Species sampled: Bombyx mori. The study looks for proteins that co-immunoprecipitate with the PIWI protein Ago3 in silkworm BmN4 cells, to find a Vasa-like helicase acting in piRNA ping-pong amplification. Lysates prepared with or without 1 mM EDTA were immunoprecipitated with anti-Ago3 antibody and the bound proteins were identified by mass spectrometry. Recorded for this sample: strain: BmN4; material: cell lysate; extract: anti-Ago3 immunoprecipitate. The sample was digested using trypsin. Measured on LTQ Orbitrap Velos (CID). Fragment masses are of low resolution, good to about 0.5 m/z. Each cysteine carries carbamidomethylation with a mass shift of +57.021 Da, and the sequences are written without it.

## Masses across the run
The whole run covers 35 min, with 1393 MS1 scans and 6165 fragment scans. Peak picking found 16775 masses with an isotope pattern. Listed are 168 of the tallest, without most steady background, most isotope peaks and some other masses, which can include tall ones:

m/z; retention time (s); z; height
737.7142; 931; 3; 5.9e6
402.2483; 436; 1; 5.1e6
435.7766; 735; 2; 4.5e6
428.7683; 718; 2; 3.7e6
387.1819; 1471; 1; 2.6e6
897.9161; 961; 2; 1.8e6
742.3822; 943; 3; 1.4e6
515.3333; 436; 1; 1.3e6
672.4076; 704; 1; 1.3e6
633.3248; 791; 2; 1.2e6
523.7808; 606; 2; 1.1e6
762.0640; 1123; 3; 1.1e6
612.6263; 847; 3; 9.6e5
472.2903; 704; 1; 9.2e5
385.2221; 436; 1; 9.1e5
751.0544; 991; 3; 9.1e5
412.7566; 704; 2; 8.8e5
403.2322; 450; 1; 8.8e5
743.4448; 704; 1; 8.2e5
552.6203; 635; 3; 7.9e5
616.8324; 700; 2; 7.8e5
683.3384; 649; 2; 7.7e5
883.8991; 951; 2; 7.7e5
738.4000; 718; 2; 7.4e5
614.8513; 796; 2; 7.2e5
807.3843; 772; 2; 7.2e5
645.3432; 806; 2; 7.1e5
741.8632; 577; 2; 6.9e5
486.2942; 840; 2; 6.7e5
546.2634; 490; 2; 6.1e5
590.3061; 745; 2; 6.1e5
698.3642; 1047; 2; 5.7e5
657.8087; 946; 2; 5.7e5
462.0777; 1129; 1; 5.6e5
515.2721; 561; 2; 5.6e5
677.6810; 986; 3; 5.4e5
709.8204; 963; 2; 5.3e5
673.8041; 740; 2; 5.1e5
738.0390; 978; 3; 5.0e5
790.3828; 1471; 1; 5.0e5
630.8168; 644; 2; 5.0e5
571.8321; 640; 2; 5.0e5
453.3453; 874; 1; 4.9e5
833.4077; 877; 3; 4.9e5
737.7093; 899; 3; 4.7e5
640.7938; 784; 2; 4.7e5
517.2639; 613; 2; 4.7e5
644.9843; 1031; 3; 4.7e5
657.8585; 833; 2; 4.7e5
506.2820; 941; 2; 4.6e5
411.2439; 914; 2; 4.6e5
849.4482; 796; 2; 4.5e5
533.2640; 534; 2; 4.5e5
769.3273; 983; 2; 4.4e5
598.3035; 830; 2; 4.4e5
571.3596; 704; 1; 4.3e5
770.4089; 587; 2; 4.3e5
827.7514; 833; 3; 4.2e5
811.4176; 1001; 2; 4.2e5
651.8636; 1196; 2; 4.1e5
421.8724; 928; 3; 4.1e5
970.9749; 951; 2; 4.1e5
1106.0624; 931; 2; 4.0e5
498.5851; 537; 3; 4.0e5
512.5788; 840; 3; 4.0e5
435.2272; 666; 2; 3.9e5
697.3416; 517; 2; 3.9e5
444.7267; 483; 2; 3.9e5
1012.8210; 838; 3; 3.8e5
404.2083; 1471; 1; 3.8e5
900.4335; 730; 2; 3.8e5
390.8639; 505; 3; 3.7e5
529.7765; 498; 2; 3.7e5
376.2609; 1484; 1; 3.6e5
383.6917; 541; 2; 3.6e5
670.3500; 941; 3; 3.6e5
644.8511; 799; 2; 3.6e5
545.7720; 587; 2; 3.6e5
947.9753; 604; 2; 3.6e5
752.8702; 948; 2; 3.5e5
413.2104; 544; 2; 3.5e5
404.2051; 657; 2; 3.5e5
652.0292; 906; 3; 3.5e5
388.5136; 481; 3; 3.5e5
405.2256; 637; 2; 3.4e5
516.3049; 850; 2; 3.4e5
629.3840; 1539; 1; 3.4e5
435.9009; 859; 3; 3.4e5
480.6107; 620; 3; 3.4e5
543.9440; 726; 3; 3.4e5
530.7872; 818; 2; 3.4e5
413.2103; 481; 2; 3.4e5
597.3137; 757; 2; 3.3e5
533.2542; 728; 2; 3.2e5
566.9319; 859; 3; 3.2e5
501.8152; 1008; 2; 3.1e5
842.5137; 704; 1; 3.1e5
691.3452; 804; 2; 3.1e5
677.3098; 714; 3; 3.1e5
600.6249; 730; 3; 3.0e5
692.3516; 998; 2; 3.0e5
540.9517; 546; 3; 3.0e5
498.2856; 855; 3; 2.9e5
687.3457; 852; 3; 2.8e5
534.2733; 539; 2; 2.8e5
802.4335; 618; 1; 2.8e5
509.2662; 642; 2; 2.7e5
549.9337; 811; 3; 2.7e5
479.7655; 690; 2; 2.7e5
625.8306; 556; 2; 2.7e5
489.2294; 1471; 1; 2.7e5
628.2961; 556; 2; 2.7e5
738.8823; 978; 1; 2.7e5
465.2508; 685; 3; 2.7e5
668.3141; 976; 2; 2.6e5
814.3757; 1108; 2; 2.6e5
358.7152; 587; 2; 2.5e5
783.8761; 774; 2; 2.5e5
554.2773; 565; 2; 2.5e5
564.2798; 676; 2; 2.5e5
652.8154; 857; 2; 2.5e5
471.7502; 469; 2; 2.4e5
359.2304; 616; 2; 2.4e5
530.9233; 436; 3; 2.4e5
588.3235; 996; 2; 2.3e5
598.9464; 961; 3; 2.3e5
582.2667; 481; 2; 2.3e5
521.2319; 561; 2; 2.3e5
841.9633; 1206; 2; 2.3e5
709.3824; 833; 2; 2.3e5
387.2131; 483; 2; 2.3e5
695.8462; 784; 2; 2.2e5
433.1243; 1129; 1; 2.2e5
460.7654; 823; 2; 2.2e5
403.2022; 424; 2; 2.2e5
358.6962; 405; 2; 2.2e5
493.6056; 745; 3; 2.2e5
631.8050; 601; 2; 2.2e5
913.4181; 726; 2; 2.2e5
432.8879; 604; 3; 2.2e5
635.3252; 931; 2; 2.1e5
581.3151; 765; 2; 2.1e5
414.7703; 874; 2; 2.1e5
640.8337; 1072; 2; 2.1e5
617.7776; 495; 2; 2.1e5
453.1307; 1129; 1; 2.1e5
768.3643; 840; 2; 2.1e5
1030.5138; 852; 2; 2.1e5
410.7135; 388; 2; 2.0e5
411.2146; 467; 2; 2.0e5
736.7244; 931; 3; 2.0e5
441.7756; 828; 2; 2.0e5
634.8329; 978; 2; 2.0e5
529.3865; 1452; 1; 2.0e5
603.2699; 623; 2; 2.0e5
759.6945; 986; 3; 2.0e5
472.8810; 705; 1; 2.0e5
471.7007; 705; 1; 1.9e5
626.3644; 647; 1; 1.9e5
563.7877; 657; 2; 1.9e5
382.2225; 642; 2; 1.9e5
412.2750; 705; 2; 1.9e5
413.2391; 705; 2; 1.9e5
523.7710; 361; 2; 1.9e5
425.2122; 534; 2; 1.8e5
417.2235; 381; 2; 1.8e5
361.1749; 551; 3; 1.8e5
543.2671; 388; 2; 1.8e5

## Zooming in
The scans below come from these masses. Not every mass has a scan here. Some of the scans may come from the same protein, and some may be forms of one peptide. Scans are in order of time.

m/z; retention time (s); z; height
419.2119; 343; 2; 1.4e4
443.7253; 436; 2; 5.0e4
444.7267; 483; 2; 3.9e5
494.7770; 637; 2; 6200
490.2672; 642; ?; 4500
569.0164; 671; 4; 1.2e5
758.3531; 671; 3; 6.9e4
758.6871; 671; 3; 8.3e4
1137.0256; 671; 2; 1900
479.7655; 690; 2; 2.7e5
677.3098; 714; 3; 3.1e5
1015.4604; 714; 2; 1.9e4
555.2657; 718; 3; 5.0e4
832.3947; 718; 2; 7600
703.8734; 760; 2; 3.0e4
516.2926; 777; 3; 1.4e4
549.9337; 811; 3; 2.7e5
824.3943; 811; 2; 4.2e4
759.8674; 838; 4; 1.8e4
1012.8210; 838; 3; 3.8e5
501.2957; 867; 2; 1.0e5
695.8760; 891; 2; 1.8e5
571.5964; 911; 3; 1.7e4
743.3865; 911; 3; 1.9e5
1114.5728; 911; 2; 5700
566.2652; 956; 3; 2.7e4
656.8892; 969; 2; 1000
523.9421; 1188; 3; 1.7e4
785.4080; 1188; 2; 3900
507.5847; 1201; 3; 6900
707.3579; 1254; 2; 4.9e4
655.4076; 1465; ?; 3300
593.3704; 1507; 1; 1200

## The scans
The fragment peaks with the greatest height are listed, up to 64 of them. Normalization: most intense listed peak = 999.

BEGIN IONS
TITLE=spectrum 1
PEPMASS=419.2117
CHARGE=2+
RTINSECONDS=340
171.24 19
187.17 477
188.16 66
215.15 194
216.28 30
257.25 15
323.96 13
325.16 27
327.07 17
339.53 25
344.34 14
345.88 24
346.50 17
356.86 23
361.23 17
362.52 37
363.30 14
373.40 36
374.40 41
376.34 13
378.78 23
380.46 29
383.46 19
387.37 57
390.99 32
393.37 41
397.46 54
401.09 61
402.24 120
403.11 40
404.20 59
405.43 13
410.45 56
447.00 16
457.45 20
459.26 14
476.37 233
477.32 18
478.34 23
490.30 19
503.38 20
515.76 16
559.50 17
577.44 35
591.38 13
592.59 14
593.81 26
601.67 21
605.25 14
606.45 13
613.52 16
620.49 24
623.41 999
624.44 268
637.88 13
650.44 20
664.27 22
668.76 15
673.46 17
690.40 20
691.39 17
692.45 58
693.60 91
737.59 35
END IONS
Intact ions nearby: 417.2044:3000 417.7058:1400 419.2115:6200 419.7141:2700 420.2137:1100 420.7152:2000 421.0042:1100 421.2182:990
Best candidate: TLM[Oxidation]NTNK, probability 95%
Source protein: Piwi-like protein Ago3 (AGO3, A9ZSZ2)
Ion assignments: 623.41: y5, 215.15: b2, 577.44: b5, 187.17: a2, 476.37: y4 or b4, 624.44: y5 13C

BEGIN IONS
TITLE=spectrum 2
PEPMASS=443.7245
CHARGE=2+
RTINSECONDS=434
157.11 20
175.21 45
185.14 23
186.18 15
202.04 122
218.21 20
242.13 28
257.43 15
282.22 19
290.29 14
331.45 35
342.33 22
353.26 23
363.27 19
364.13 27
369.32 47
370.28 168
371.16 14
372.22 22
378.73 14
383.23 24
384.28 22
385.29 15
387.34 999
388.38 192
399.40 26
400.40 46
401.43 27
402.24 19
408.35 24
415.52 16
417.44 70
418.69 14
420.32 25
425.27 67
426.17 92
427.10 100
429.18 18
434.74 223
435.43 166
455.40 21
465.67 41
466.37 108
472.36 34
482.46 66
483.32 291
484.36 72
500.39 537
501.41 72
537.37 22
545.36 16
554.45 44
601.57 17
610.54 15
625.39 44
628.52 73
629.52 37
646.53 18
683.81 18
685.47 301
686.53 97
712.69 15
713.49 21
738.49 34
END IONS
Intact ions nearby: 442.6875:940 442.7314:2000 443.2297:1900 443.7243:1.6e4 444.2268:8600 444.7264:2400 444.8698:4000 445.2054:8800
Best candidate: SNGQLPDR, probability 99%
Source protein: Piwi-like protein Ago3 (AGO3, A9ZSZ2)
Ion assignments: 175.21: y1, 290.29: y2, 387.34: y3, 500.39: y4, 628.52: y5, 685.47: y6, 202.04: b2, 185.14: b2-NH3, 242.13: b3-NH3, 472.36: a5, 370.28: b4-NH3 or y3-NH3, 483.32: b5-NH3 or y4-NH3, 434.74: p-H2O++, 388.38: y3 13C, 501.41: y4 13C, 629.52: y5 13C, 686.53: y6 13C

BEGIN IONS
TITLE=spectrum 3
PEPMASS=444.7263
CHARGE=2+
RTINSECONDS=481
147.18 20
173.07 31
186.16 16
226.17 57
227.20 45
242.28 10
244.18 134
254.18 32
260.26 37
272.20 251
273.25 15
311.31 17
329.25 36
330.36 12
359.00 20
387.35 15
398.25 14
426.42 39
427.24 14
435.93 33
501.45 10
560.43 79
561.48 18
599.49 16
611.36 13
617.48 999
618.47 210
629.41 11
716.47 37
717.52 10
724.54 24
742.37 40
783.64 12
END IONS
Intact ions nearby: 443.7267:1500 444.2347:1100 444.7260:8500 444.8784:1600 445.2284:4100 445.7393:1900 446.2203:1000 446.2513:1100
Best candidate: DGVGDGQLK, probability 99%
Source protein: Piwi-like protein Ago3 (AGO3, A9ZSZ2)
Ion assignments: 147.18: y1, 260.26: y2, 560.43: y5, 617.48: y6, 716.47: y7, 173.07: b2, 272.20: b3, 329.25: b4, 742.37: b8, 254.18: b3-H2O, 724.54: b8-H2O, 244.18: a3, 435.93: p-H2O++, 561.48: y5 13C, 618.47: y6 13C, 717.52: y7 13C

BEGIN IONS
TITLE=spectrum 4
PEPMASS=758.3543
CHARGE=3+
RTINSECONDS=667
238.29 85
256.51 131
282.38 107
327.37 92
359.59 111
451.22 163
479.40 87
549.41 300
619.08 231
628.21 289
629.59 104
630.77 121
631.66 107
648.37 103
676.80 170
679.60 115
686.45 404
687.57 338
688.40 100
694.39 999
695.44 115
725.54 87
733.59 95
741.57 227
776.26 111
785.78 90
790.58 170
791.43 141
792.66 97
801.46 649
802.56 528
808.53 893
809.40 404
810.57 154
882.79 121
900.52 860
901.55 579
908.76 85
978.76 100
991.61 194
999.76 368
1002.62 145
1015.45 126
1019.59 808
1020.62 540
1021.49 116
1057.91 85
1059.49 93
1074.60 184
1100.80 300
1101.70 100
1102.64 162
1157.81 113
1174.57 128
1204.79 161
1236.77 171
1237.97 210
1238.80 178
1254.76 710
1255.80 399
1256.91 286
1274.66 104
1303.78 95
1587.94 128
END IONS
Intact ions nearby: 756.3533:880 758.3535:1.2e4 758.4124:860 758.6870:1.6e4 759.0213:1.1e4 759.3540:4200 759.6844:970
Best candidate: SRDGYDNPNPGTVVDHCITR, probability 99%
Source protein: Piwi-like protein Ago3 (AGO3, A9ZSZ2)
Ion assignments: 549.41: y4, 686.45: y5, 801.46: y6, 900.52: y7, 1100.80: y9, 1157.81: y10, 1254.76: y11, 628.21: y11++, 733.59: y13++, 790.58: y14++, 1015.45: y18++, 694.39: b6, 808.53: b7, 1019.59: b9, 1274.66: b12, 1587.94: b15, 1236.77: y11-H2O, 619.08: y11-H2O++, 999.76: b18++ or y8, 695.44: b6 13C, 809.40: b7 13C, 901.55: y7 13C, 1020.62: b9 13C, 1101.70: y9 13C, 1255.80: y11 13C

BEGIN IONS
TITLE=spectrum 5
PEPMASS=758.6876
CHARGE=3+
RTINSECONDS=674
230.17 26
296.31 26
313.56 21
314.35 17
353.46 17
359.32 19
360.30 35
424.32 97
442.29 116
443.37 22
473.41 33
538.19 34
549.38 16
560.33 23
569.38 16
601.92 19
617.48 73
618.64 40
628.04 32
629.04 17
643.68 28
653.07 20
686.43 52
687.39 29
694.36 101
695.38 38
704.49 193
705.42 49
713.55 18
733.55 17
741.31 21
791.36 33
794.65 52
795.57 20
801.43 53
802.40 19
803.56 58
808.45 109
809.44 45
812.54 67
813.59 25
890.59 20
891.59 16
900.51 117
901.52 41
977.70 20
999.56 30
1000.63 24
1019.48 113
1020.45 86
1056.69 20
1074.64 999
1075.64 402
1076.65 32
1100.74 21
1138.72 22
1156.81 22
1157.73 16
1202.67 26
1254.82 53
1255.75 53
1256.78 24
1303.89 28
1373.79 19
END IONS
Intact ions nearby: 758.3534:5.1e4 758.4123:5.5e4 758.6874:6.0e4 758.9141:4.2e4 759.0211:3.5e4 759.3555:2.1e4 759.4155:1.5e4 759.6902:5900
Best candidate: SRDGYDNPNPGTVVDHCITR via the M+1 peak, probability 98%
Source protein: Piwi-like protein Ago3 (AGO3, A9ZSZ2)
Ion assignments: 549.38: y4, 686.43: y5, 801.43: y6, 900.51: y7, 1100.74: y9, 1254.82: y11, 628.04: y11++, 694.36: b6, 808.45: b7, 1019.48: b9, 794.65: b15++, 791.36: b7-NH3, 695.38: b6 13C, 802.40: y6 13C, 809.44: b7 13C, 901.52: y7 13C, 1020.45: b9 13C

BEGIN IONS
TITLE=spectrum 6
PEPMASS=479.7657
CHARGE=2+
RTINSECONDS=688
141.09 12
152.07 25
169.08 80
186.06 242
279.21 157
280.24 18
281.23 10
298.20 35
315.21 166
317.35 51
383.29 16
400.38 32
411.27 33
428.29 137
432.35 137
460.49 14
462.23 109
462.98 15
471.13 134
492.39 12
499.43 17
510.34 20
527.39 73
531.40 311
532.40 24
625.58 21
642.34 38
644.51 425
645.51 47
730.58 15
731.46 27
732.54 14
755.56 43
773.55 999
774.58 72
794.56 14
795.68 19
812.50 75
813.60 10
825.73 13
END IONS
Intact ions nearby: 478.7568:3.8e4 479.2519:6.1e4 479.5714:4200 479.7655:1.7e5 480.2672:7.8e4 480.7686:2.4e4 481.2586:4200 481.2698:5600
Best candidate: GQEIVDGLK, probability 99%
Source protein: Piwi-like protein Ago3 (AGO3, A9ZSZ2)
Ion assignments: 317.35: y3, 432.35: y4, 531.40: y5, 644.51: y6, 773.55: y7, 186.06: b2, 315.21: b3, 428.29: b4, 527.39: b5, 642.34: b6, 812.50: b8, 755.56: y7-H2O, 169.08: b2-NH3, 298.20: b3-NH3, 411.27: b4-NH3, 510.34: b5-NH3, 400.38: a4, 471.13: p-H2O++, 532.40: y5 13C, 645.51: y6 13C, 774.58: y7 13C, 813.60: b8 13C

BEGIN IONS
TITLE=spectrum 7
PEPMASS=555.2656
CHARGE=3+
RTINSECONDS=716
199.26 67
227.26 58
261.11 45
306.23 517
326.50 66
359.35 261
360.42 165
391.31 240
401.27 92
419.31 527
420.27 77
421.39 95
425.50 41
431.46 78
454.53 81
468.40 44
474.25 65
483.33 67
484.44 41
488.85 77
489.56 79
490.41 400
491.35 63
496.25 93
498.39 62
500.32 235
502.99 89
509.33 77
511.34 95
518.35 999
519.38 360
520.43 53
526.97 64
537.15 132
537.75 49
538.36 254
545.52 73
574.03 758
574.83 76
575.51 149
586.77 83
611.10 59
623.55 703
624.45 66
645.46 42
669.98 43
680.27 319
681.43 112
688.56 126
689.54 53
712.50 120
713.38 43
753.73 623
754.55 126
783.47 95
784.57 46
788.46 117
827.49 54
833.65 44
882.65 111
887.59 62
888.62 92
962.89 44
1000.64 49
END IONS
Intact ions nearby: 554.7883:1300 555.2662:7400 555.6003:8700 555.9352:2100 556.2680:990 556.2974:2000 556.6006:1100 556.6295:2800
Best candidate: SAM[Oxidation]IVGIDSYHDPSR, probability 99%
Source protein: Piwi-like protein Ago3 (AGO3, A9ZSZ2)
Ion assignments: 359.35: y3, 474.25: y4, 431.46: y7++, 488.85: y8++, 545.52: y9++, 574.03: y10++, 623.55: y11++, 680.27: y12++, 753.73: y13++, 502.99: y13+++, 306.23: b3, 419.31: b4, 518.35: b5, 575.51: b6, 688.56: b7, 401.27: b4-H2O, 500.32: b5-H2O, 391.31: a4, 490.41: a5, 420.27: b4 13C, 519.38: b5 13C, 689.54: b7 13C

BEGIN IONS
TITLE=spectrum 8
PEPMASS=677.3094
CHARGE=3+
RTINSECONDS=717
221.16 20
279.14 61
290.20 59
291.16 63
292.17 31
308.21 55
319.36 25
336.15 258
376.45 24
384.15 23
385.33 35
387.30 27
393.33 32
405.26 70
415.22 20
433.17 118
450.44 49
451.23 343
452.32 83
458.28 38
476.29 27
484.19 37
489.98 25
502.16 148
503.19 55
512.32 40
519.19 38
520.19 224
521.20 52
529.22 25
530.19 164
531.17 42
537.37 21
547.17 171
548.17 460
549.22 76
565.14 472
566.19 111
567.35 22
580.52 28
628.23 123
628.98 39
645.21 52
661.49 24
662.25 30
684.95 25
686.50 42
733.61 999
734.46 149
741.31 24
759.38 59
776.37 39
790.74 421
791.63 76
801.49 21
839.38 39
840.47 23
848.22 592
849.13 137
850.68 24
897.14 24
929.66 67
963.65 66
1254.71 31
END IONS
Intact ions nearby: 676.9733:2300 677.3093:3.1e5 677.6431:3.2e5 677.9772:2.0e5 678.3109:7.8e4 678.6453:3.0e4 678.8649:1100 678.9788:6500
Compared with scan 4, the neutral mass is about 243.13 Da lighter. Shared peaks include scan 4's y5, y6, y11, y11++, y13++ and y14++. Moved by the same mass: scan 4's b6 to 451.23 (b4 here), b7 to 565.14 (b5 here), b9 to 776.37 (b7 here).
Best candidate: DGYDNPNPGTVVDHCITR, probability 99%
Source protein: Piwi-like protein Ago3 (AGO3, A9ZSZ2)
Ion assignments: 686.50: y5, 801.49: y6, 1254.71: y11, 628.23: y11++, 684.95: y12++, 733.61: y13++, 790.74: y14++, 848.22: y15++, 929.66: y16++, 336.15: b3, 451.23: b4, 565.14: b5, 662.25: b6, 776.37: b7, 741.31: b14++, 433.17: b4-H2O, 547.17: b5-H2O, 548.17: b5-NH3, 645.21: b6-NH3, 308.21: a3, 452.32: b4 13C, 566.19: b5 13C

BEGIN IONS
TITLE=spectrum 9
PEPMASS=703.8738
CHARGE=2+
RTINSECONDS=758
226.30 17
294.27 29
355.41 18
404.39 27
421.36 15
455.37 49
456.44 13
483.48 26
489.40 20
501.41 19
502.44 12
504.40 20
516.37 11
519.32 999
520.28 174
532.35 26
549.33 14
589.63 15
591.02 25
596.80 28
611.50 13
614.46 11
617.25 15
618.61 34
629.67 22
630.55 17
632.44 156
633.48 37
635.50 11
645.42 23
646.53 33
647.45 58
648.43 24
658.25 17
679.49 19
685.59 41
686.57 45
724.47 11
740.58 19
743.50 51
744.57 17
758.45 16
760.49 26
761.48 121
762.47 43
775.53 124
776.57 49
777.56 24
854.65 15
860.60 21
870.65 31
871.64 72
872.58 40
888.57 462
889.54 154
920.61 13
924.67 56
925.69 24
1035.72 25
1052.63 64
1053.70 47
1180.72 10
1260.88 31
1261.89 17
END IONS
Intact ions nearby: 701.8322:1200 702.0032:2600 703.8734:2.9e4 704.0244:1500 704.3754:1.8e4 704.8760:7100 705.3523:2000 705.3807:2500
Best candidate: LLQQYEIPQM[Oxidation]K, probability 99%
Source protein: Piwi-like protein Ago3 (AGO3, A9ZSZ2)
Ion assignments: 294.27: y2, 519.32: y4, 632.44: y5, 761.48: y6, 924.67: y7, 1052.63: y8, 591.02: y9++, 647.45: y10++, 483.48: b4, 646.53: b5, 775.53: b6, 888.57: b7, 1260.88: b10, 404.39: y3-H2O, 743.50: y6-H2O, 870.65: b7-H2O, 871.64: b7-NH3, 455.37: a4, 860.60: a7, 520.28: y4 13C, 633.48: y5 13C, 744.57: y6-H2O 13C, 762.47: y6 13C, 776.57: b6 13C, 872.58: b7-NH3 13C, 889.54: b7 13C, 925.69: y7 13C, 1053.70: y8 13C, 1261.89: b10 13C

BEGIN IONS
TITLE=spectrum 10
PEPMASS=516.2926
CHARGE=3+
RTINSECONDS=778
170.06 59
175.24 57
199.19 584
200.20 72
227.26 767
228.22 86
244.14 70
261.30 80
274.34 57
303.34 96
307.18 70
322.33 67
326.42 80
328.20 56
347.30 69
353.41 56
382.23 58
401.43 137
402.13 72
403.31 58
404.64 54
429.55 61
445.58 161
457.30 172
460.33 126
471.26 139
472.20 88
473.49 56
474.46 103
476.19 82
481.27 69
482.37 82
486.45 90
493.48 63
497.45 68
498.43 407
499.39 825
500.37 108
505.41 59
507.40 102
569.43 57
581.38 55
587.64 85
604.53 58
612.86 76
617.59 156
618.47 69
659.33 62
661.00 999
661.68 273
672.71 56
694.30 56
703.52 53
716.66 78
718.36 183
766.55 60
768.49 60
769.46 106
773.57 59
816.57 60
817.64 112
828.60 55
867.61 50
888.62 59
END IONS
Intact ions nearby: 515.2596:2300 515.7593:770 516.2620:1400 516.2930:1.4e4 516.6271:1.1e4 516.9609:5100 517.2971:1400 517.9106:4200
Best candidate: IIIYRDGVGDGQLK, probability 55%
Source protein: Piwi-like protein Ago3 (AGO3, A9ZSZ2), if the peptide is right
Ion assignments: 445.58: y4, 617.59: y6, 716.66: y7, 773.57: y8, 888.62: y9, 604.53: y11++, 661.00: y12++, 227.26: b2, 199.19: a2, 618.47: y6 13C

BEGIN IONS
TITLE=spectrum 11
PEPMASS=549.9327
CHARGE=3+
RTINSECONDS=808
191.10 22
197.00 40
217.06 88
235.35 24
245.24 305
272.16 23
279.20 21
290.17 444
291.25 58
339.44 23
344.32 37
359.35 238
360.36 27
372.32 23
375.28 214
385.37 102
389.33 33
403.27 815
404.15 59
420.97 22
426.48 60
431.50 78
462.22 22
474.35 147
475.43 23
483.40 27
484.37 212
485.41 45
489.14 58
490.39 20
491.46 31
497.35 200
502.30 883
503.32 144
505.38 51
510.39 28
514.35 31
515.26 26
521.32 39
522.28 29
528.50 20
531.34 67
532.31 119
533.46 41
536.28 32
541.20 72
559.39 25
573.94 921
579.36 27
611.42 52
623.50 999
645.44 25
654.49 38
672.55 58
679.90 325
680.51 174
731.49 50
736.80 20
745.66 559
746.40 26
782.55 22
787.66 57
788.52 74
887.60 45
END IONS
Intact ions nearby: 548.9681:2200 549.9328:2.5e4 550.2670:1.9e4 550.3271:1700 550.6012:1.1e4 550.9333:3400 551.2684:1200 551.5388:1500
Relative to scan 7, the neutral mass is about 16.00 Da lighter. Shared peaks include that scan's y3, y10++, y11++ and y12++. Shifted by that mass: scan 7's b3 to 290.17, b4 to 403.27, b5 to 502.30, b6 to 559.39, b7 to 672.55.
Best candidate: SAMIVGIDSYHDPSR, probability 99%
Source protein: Piwi-like protein Ago3 (AGO3, A9ZSZ2)
Ion assignments: 359.35: y3, 611.42: y5, 573.94: y10++, 623.50: y11++, 679.90: y12++, 745.66: y13++, 497.35: y13+++, 290.17: b3, 403.27: b4, 502.30: b5, 559.39: b6, 672.55: b7, 645.44: b12++, 272.16: b3-H2O, 484.37: b5-H2O, 375.28: a4, 385.37: b8-H2O++ or b4-H2O, 474.35: y4 or a5, 360.36: y3 13C, 404.15: b4 13C, 485.41: b5-H2O 13C, 503.32: b5 13C

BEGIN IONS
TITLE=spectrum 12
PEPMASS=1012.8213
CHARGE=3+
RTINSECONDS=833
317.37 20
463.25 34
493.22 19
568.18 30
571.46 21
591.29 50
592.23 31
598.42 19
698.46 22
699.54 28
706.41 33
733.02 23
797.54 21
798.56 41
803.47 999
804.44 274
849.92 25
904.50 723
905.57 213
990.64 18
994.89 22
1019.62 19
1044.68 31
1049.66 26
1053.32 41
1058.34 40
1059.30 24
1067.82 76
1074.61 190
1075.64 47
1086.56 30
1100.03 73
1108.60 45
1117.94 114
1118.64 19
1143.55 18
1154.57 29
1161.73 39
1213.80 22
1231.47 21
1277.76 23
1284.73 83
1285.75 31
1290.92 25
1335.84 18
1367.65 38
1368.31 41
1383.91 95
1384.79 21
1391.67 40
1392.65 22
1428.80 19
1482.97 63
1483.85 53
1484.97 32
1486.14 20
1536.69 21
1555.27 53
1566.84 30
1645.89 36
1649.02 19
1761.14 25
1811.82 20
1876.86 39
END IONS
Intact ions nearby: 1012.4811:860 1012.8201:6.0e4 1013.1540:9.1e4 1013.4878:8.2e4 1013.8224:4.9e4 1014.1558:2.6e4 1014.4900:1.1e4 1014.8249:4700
Best candidate: VTQGTVTPTHYVVVYDDSGITPDQCQR, probability 99%
Source protein: Piwi-like protein Ago3 (AGO3, A9ZSZ2)
Ion assignments: 463.25: y3, 591.29: y4, 706.41: y5, 803.47: y6, 904.50: y7, 1074.61: y9, 1161.73: y10, 1391.67: y12, 1284.73: b12, 1383.91: b13, 1482.97: b14, 1645.89: b15, 1117.94: b21++, 1367.65: b25++, 1536.69: y13-H2O, 733.02: b14-H2O++, 1108.60: b21-H2O++, 804.44: y6 13C, 905.57: y7 13C, 1075.64: y9 13C, 1285.75: b12 13C, 1384.79: b13 13C, 1392.65: y12 13C, 1483.85: b14 13C

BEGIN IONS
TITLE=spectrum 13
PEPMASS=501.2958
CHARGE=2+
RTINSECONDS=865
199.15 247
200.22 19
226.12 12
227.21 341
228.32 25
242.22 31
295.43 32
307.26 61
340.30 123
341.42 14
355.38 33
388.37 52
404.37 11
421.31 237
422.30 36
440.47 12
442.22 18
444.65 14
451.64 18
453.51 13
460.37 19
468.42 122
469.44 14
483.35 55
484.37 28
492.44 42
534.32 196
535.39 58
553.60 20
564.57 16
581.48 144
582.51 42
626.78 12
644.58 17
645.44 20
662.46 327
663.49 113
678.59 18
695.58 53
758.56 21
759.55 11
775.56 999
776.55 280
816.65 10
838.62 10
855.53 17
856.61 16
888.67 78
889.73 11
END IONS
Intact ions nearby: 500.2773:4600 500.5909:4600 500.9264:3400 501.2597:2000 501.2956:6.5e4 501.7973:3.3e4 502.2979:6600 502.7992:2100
Best candidate: ILLQLNCK, probability 99%
Source protein: Piwi-like protein Ago3 (AGO3, A9ZSZ2)
Ion assignments: 307.26: y2, 421.31: y3, 534.32: y4, 662.46: y5, 775.56: y6, 388.37: y6++, 888.67: y7, 227.21: b2, 340.30: b3, 468.42: b4, 581.48: b5, 695.58: b6, 645.44: y5-NH3, 758.56: y6-NH3, 199.15: a2, 492.44: p-H2O++, 422.30: y3 13C, 469.44: b4 13C, 535.39: y4 13C, 582.51: b5 13C, 663.49: y5 13C, 759.55: y6-NH3 13C, 776.55: y6 13C, 889.73: y7 13C

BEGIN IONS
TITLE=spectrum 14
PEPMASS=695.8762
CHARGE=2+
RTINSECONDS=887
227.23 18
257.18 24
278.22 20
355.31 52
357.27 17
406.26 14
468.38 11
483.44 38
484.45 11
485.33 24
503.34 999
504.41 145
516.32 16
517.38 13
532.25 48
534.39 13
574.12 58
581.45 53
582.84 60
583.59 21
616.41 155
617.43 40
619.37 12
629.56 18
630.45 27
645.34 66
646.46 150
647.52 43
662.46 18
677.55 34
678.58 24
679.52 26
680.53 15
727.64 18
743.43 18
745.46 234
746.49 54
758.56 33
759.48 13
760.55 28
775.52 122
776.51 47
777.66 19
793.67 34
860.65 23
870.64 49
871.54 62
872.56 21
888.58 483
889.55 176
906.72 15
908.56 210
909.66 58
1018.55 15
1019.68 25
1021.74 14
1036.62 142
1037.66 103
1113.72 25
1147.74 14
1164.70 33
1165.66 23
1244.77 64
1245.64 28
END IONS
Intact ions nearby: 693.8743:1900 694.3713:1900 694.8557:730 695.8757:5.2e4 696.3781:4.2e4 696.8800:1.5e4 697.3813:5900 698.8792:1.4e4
Compared with scan 9, this peptide measures about 16.00 Da lighter. Recurring here: that scan's b4, b5, b6 and b7. Shifted by that mass: scan 9's b10 to 1244.77, y2 to 278.22, y4 to 503.34, y5 to 616.41, y6 to 745.46.
Best candidate: LLQQYEIPQMK, probability 99%
Source protein: Piwi-like protein Ago3 (AGO3, A9ZSZ2)
Ion assignments: 278.22: y2, 406.26: y3, 503.34: y4, 616.41: y5, 745.46: y6, 908.56: y7, 1036.62: y8, 1164.70: y9, 582.84: y9++, 355.31: b3, 483.44: b4, 646.46: b5, 775.52: b6, 888.58: b7, 1113.72: b9, 1244.77: b10, 485.33: y4-H2O, 630.45: y10-H2O++, 758.56: b6-NH3, 870.64: b7-H2O, 871.54: b7-NH3, 860.65: a7, 484.45: b4 13C, 504.41: y4 13C, 617.43: y5 13C, 647.52: b5 13C, 746.49: y6 13C, 759.48: b6-NH3 13C, 776.51: b6 13C, 872.56: b7-NH3 13C, 889.55: b7 13C, 909.66: y7 13C, 1037.66: y8 13C, 1165.66: y9 13C, 1245.64: b10 13C

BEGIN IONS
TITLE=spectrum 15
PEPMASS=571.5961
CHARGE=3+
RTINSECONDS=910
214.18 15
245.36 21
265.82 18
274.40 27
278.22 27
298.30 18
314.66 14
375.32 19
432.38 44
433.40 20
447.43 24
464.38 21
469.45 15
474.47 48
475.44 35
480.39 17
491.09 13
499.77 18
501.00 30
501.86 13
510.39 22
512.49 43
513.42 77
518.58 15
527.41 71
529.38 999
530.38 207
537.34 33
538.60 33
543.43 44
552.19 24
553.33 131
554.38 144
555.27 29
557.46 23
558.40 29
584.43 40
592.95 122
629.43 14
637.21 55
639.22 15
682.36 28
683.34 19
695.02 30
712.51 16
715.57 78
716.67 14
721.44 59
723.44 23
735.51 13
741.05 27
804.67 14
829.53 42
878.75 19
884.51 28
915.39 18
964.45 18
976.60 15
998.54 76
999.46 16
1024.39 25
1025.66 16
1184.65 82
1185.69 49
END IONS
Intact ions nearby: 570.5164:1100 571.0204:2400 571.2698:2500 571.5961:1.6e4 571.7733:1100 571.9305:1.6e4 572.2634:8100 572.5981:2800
Best candidate: M[Oxidation]CHLYYNWPGTVR, probability 98%
Source protein: Piwi-like protein Ago3 (AGO3, A9ZSZ2)
Ion assignments: 274.40: y2, 432.38: y4, 529.38: y5, 715.57: y6, 829.53: y7, 558.40: b4, 721.44: b5, 884.51: b6, 998.54: b7, 1184.65: b8, 592.95: b8++, 512.49: y5-NH3, 716.67: y6 13C, 999.46: b7 13C, 1185.69: b8 13C

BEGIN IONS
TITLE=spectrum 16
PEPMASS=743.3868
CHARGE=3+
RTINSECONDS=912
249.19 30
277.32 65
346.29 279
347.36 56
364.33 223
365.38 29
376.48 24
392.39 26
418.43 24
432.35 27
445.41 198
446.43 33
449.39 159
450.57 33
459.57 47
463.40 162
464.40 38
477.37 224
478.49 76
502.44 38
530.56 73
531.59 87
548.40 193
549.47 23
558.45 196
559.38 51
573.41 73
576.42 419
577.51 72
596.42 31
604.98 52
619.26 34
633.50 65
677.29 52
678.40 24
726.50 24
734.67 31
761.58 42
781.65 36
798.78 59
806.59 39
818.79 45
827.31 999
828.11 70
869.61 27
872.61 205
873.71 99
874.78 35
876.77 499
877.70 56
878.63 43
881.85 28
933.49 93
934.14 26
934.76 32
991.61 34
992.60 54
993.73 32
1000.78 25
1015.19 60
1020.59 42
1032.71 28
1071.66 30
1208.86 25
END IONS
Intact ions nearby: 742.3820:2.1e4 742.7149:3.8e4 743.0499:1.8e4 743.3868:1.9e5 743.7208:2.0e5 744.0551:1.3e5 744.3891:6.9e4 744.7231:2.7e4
Best candidate: LSYLVGQCVHAQPSDVLVDK, probability 99%
Source protein: Piwi-like protein Ago3 (AGO3, A9ZSZ2)
Ion assignments: 573.41: y5, 872.61: y8, 1000.78: y9, 1071.66: y10, 1208.86: y11, 604.98: y11++, 734.67: y13++, 827.31: y15++, 876.77: y16++, 364.33: b3, 477.37: b4, 576.42: b5, 633.50: b6, 761.58: b7, 1020.59: b9, 934.76: b17++, 346.29: b3-H2O, 558.45: b5-H2O, 449.39: a4, 548.40: a5, 365.38: b3 13C, 478.49: b4 13C, 559.38: b5-H2O 13C, 577.51: b5 13C, 873.71: y8 13C

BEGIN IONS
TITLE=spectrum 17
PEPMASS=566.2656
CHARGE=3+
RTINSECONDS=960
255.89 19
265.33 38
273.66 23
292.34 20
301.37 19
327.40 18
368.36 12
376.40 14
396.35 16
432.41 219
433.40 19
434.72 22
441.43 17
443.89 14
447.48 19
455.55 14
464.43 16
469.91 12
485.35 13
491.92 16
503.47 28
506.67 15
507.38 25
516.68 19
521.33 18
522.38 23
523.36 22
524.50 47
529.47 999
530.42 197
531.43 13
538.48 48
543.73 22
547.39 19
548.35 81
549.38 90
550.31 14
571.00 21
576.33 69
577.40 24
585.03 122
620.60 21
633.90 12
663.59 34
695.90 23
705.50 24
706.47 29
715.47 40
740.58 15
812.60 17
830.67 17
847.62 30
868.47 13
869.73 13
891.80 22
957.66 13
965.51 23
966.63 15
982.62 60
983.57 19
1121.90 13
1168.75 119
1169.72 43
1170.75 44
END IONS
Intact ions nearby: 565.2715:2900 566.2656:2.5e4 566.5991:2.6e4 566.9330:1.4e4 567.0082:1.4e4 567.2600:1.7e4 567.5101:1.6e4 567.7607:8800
Compared with scan 15, the neutral mass is about 15.99 Da lighter. The peaks in common include scan 15's y4, y5 and y6. Moved by the same mass, divided by the ion's charge: that scan's b5 to 705.50, b7 to 982.62, b8 to 1168.75, b8++ to 585.03.
Best candidate: MCHLYYNWPGTVR, probability 98%
Source protein: Piwi-like protein Ago3 (AGO3, A9ZSZ2)
Ion assignments: 432.41: y4, 529.47: y5, 265.33: y5++, 715.47: y6, 705.50: b5, 434.72: b6++, 982.62: b7, 1168.75: b8, 585.03: b8++, 524.50: b4-H2O, 965.51: b7-NH3, 433.40: y4 13C, 530.42: y5 13C, 966.63: b7-NH3 13C, 983.57: b7 13C, 1169.72: b8 13C

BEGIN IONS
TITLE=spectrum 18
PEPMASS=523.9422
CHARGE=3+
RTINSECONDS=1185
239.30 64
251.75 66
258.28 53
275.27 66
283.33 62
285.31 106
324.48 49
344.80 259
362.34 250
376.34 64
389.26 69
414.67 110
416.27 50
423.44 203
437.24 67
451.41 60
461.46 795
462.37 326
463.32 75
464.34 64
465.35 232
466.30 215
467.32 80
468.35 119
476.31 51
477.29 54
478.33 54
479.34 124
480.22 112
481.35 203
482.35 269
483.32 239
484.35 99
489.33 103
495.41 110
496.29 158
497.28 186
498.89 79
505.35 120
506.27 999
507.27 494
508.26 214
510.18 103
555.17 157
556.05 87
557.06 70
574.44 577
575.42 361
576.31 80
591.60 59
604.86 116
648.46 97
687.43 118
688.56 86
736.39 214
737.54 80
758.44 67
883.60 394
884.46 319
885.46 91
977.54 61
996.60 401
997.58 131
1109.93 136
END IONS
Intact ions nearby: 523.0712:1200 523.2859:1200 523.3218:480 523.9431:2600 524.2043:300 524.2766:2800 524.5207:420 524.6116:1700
Best candidate: RDWYDFLIVSQK, probability 99%
Source protein: Piwi-like protein Ago3 (AGO3, A9ZSZ2)
Ion assignments: 275.27: y2, 362.34: y3, 461.46: y4, 574.44: y5, 687.43: y6, 736.39: b5, 883.60: b6, 996.60: b7, 498.89: b7++, 604.86: b9++, 648.46: b10++, 258.28: y2-NH3, 462.37: y4 13C, 737.54: b5 13C, 997.58: b7 13C

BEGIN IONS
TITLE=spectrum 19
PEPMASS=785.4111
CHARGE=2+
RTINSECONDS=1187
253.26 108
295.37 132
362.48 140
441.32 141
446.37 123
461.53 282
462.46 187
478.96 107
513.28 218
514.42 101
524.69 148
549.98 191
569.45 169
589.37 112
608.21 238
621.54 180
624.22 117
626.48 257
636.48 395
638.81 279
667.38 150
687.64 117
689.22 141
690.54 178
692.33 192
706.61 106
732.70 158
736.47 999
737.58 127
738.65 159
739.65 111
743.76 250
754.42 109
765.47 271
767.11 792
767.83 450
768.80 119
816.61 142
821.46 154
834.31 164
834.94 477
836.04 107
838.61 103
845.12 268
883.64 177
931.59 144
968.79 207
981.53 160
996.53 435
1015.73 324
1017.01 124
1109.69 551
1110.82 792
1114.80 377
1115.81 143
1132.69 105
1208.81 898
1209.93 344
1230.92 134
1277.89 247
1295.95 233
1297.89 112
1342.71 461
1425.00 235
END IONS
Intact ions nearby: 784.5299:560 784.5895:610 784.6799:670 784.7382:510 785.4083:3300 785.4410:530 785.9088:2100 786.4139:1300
Same neutral mass as scan 18, at another charge and at about the same time. Shared peaks include scan 18's b5, b6, b7, y3, y4 and y6.
Best candidate: RDWYDFLIVSQK, probability 99%
Source protein: Piwi-like protein Ago3 (AGO3, A9ZSZ2)
Ion assignments: 362.48: y3, 461.53: y4, 687.64: y6, 834.94: y7, 621.54: b4, 736.47: b5, 883.64: b6, 996.53: b7, 1109.69: b8, 1208.81: b9, 1295.95: b10, 816.61: y7-H2O, 441.32: b3-NH3, 1277.89: b10-H2O, 737.58: b5 13C, 836.04: y7 13C, 1209.93: b9 13C

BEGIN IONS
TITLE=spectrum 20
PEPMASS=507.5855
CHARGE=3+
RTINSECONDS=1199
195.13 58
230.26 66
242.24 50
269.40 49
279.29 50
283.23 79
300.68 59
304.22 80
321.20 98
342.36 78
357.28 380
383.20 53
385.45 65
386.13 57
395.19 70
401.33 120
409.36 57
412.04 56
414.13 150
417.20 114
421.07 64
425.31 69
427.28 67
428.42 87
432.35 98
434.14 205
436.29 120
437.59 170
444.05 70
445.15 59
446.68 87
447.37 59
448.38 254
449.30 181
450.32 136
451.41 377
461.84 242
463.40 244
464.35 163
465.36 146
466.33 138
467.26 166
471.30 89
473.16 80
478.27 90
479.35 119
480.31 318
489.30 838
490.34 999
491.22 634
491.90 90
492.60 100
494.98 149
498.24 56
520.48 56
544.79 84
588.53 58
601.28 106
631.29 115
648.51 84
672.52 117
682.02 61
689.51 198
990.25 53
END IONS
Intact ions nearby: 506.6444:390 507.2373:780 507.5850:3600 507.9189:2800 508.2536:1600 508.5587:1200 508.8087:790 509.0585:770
Best candidate: CCLVDALTHYLR, probability 90%
Source protein: Piwi-like protein Ago3 (AGO3, A9ZSZ2)
Ion assignments: 451.41: y3, 588.53: y4, 689.51: y5, 437.59: y7++, 494.98: y8++, 544.79: y9++, 601.28: y10++, 321.20: b2, 434.14: b3, 648.51: b5, 467.26: b8++

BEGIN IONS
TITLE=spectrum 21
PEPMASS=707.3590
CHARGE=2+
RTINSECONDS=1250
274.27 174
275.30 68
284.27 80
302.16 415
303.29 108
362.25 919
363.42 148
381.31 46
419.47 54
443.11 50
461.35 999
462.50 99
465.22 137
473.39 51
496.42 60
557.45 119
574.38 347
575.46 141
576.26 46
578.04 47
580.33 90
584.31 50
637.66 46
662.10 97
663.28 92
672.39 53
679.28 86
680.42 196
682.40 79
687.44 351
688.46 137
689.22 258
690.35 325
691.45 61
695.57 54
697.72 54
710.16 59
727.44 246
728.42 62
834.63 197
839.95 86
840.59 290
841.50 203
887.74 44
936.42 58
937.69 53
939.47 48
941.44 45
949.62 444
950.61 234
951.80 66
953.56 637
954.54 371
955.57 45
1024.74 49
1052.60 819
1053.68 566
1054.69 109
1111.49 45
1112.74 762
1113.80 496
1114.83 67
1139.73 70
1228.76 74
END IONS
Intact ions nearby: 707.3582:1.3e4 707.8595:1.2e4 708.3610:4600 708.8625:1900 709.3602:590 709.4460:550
Compared with scan 18, the neutral mass is about 156.10 Da lighter. Recurring here: scan 18's y3, y4, y5 and y6. Moved by the same mass: that scan's b5 to 580.33 (b4 here), b6 to 727.44 (b5 here).
Best candidate: DWYDFLIVSQK, probability 99%
Source protein: Piwi-like protein Ago3 (AGO3, A9ZSZ2)
Ion assignments: 362.25: y3, 461.35: y4, 574.38: y5, 687.44: y6, 834.63: y7, 949.62: y8, 1112.74: y9, 302.16: b2, 465.22: b3, 580.33: b4, 727.44: b5, 953.56: b7, 1052.60: b8, 1139.73: b9, 557.45: y5-NH3, 284.27: b2-H2O, 274.27: a2, 363.42: y3 13C, 462.50: y4 13C, 575.46: y5 13C, 688.46: y6 13C, 728.42: b5 13C, 950.61: y8 13C, 954.54: b7 13C, 1053.68: b8 13C, 1113.80: y9 13C

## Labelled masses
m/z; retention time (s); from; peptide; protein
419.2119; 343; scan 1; TLM[Oxidation]NTNK; AGO3
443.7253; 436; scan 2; SNGQLPDR; AGO3
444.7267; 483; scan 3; DGVGDGQLK; AGO3
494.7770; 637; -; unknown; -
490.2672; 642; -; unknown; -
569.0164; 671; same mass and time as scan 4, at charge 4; SRDGYDNPNPGTVVDHCITR; AGO3
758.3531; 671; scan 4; SRDGYDNPNPGTVVDHCITR; AGO3
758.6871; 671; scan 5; SRDGYDNPNPGTVVDHCITR via the M+1 peak; AGO3
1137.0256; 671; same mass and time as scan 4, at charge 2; SRDGYDNPNPGTVVDHCITR; AGO3
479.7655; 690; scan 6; GQEIVDGLK; AGO3
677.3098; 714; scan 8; DGYDNPNPGTVVDHCITR; AGO3
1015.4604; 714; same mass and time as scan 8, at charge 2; DGYDNPNPGTVVDHCITR; AGO3
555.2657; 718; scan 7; SAM[Oxidation]IVGIDSYHDPSR; AGO3
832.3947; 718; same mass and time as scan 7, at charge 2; SAM[Oxidation]IVGIDSYHDPSR; AGO3
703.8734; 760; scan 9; LLQQYEIPQM[Oxidation]K; AGO3
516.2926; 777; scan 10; IIIYRDGVGDGQLK (uncertain); AGO3, if the peptide is right
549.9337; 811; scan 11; SAMIVGIDSYHDPSR; AGO3
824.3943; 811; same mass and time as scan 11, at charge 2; SAMIVGIDSYHDPSR; AGO3
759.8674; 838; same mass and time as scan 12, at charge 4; VTQGTVTPTHYVVVYDDSGITPDQCQR; AGO3
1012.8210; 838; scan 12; VTQGTVTPTHYVVVYDDSGITPDQCQR; AGO3
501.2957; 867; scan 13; ILLQLNCK; AGO3
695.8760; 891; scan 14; LLQQYEIPQMK; AGO3
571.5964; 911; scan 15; M[Oxidation]CHLYYNWPGTVR; AGO3
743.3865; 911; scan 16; LSYLVGQCVHAQPSDVLVDK; AGO3
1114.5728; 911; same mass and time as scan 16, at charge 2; LSYLVGQCVHAQPSDVLVDK; AGO3
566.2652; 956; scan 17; MCHLYYNWPGTVR; AGO3
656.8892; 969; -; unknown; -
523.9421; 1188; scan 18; RDWYDFLIVSQK; AGO3
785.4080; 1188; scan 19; RDWYDFLIVSQK; AGO3
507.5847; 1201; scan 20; CCLVDALTHYLR; AGO3
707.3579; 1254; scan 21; DWYDFLIVSQK; AGO3
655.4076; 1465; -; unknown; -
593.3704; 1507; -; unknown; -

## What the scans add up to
- Scans 1, 2, 3, 4, 5, 6, 7, 8, 9, 11, 12, 13, 14, 15, 16, 17, 18, 19, 20 and 21: 15 peptides of Piwi-like protein Ago3 (AGO3, A9ZSZ2). These scans cover residues 655-661, 669-676, 690-704, 733-761, 767-786, 817-875, 880-892 and 903-922 of its 926 residues. Scan 10 may belong here too.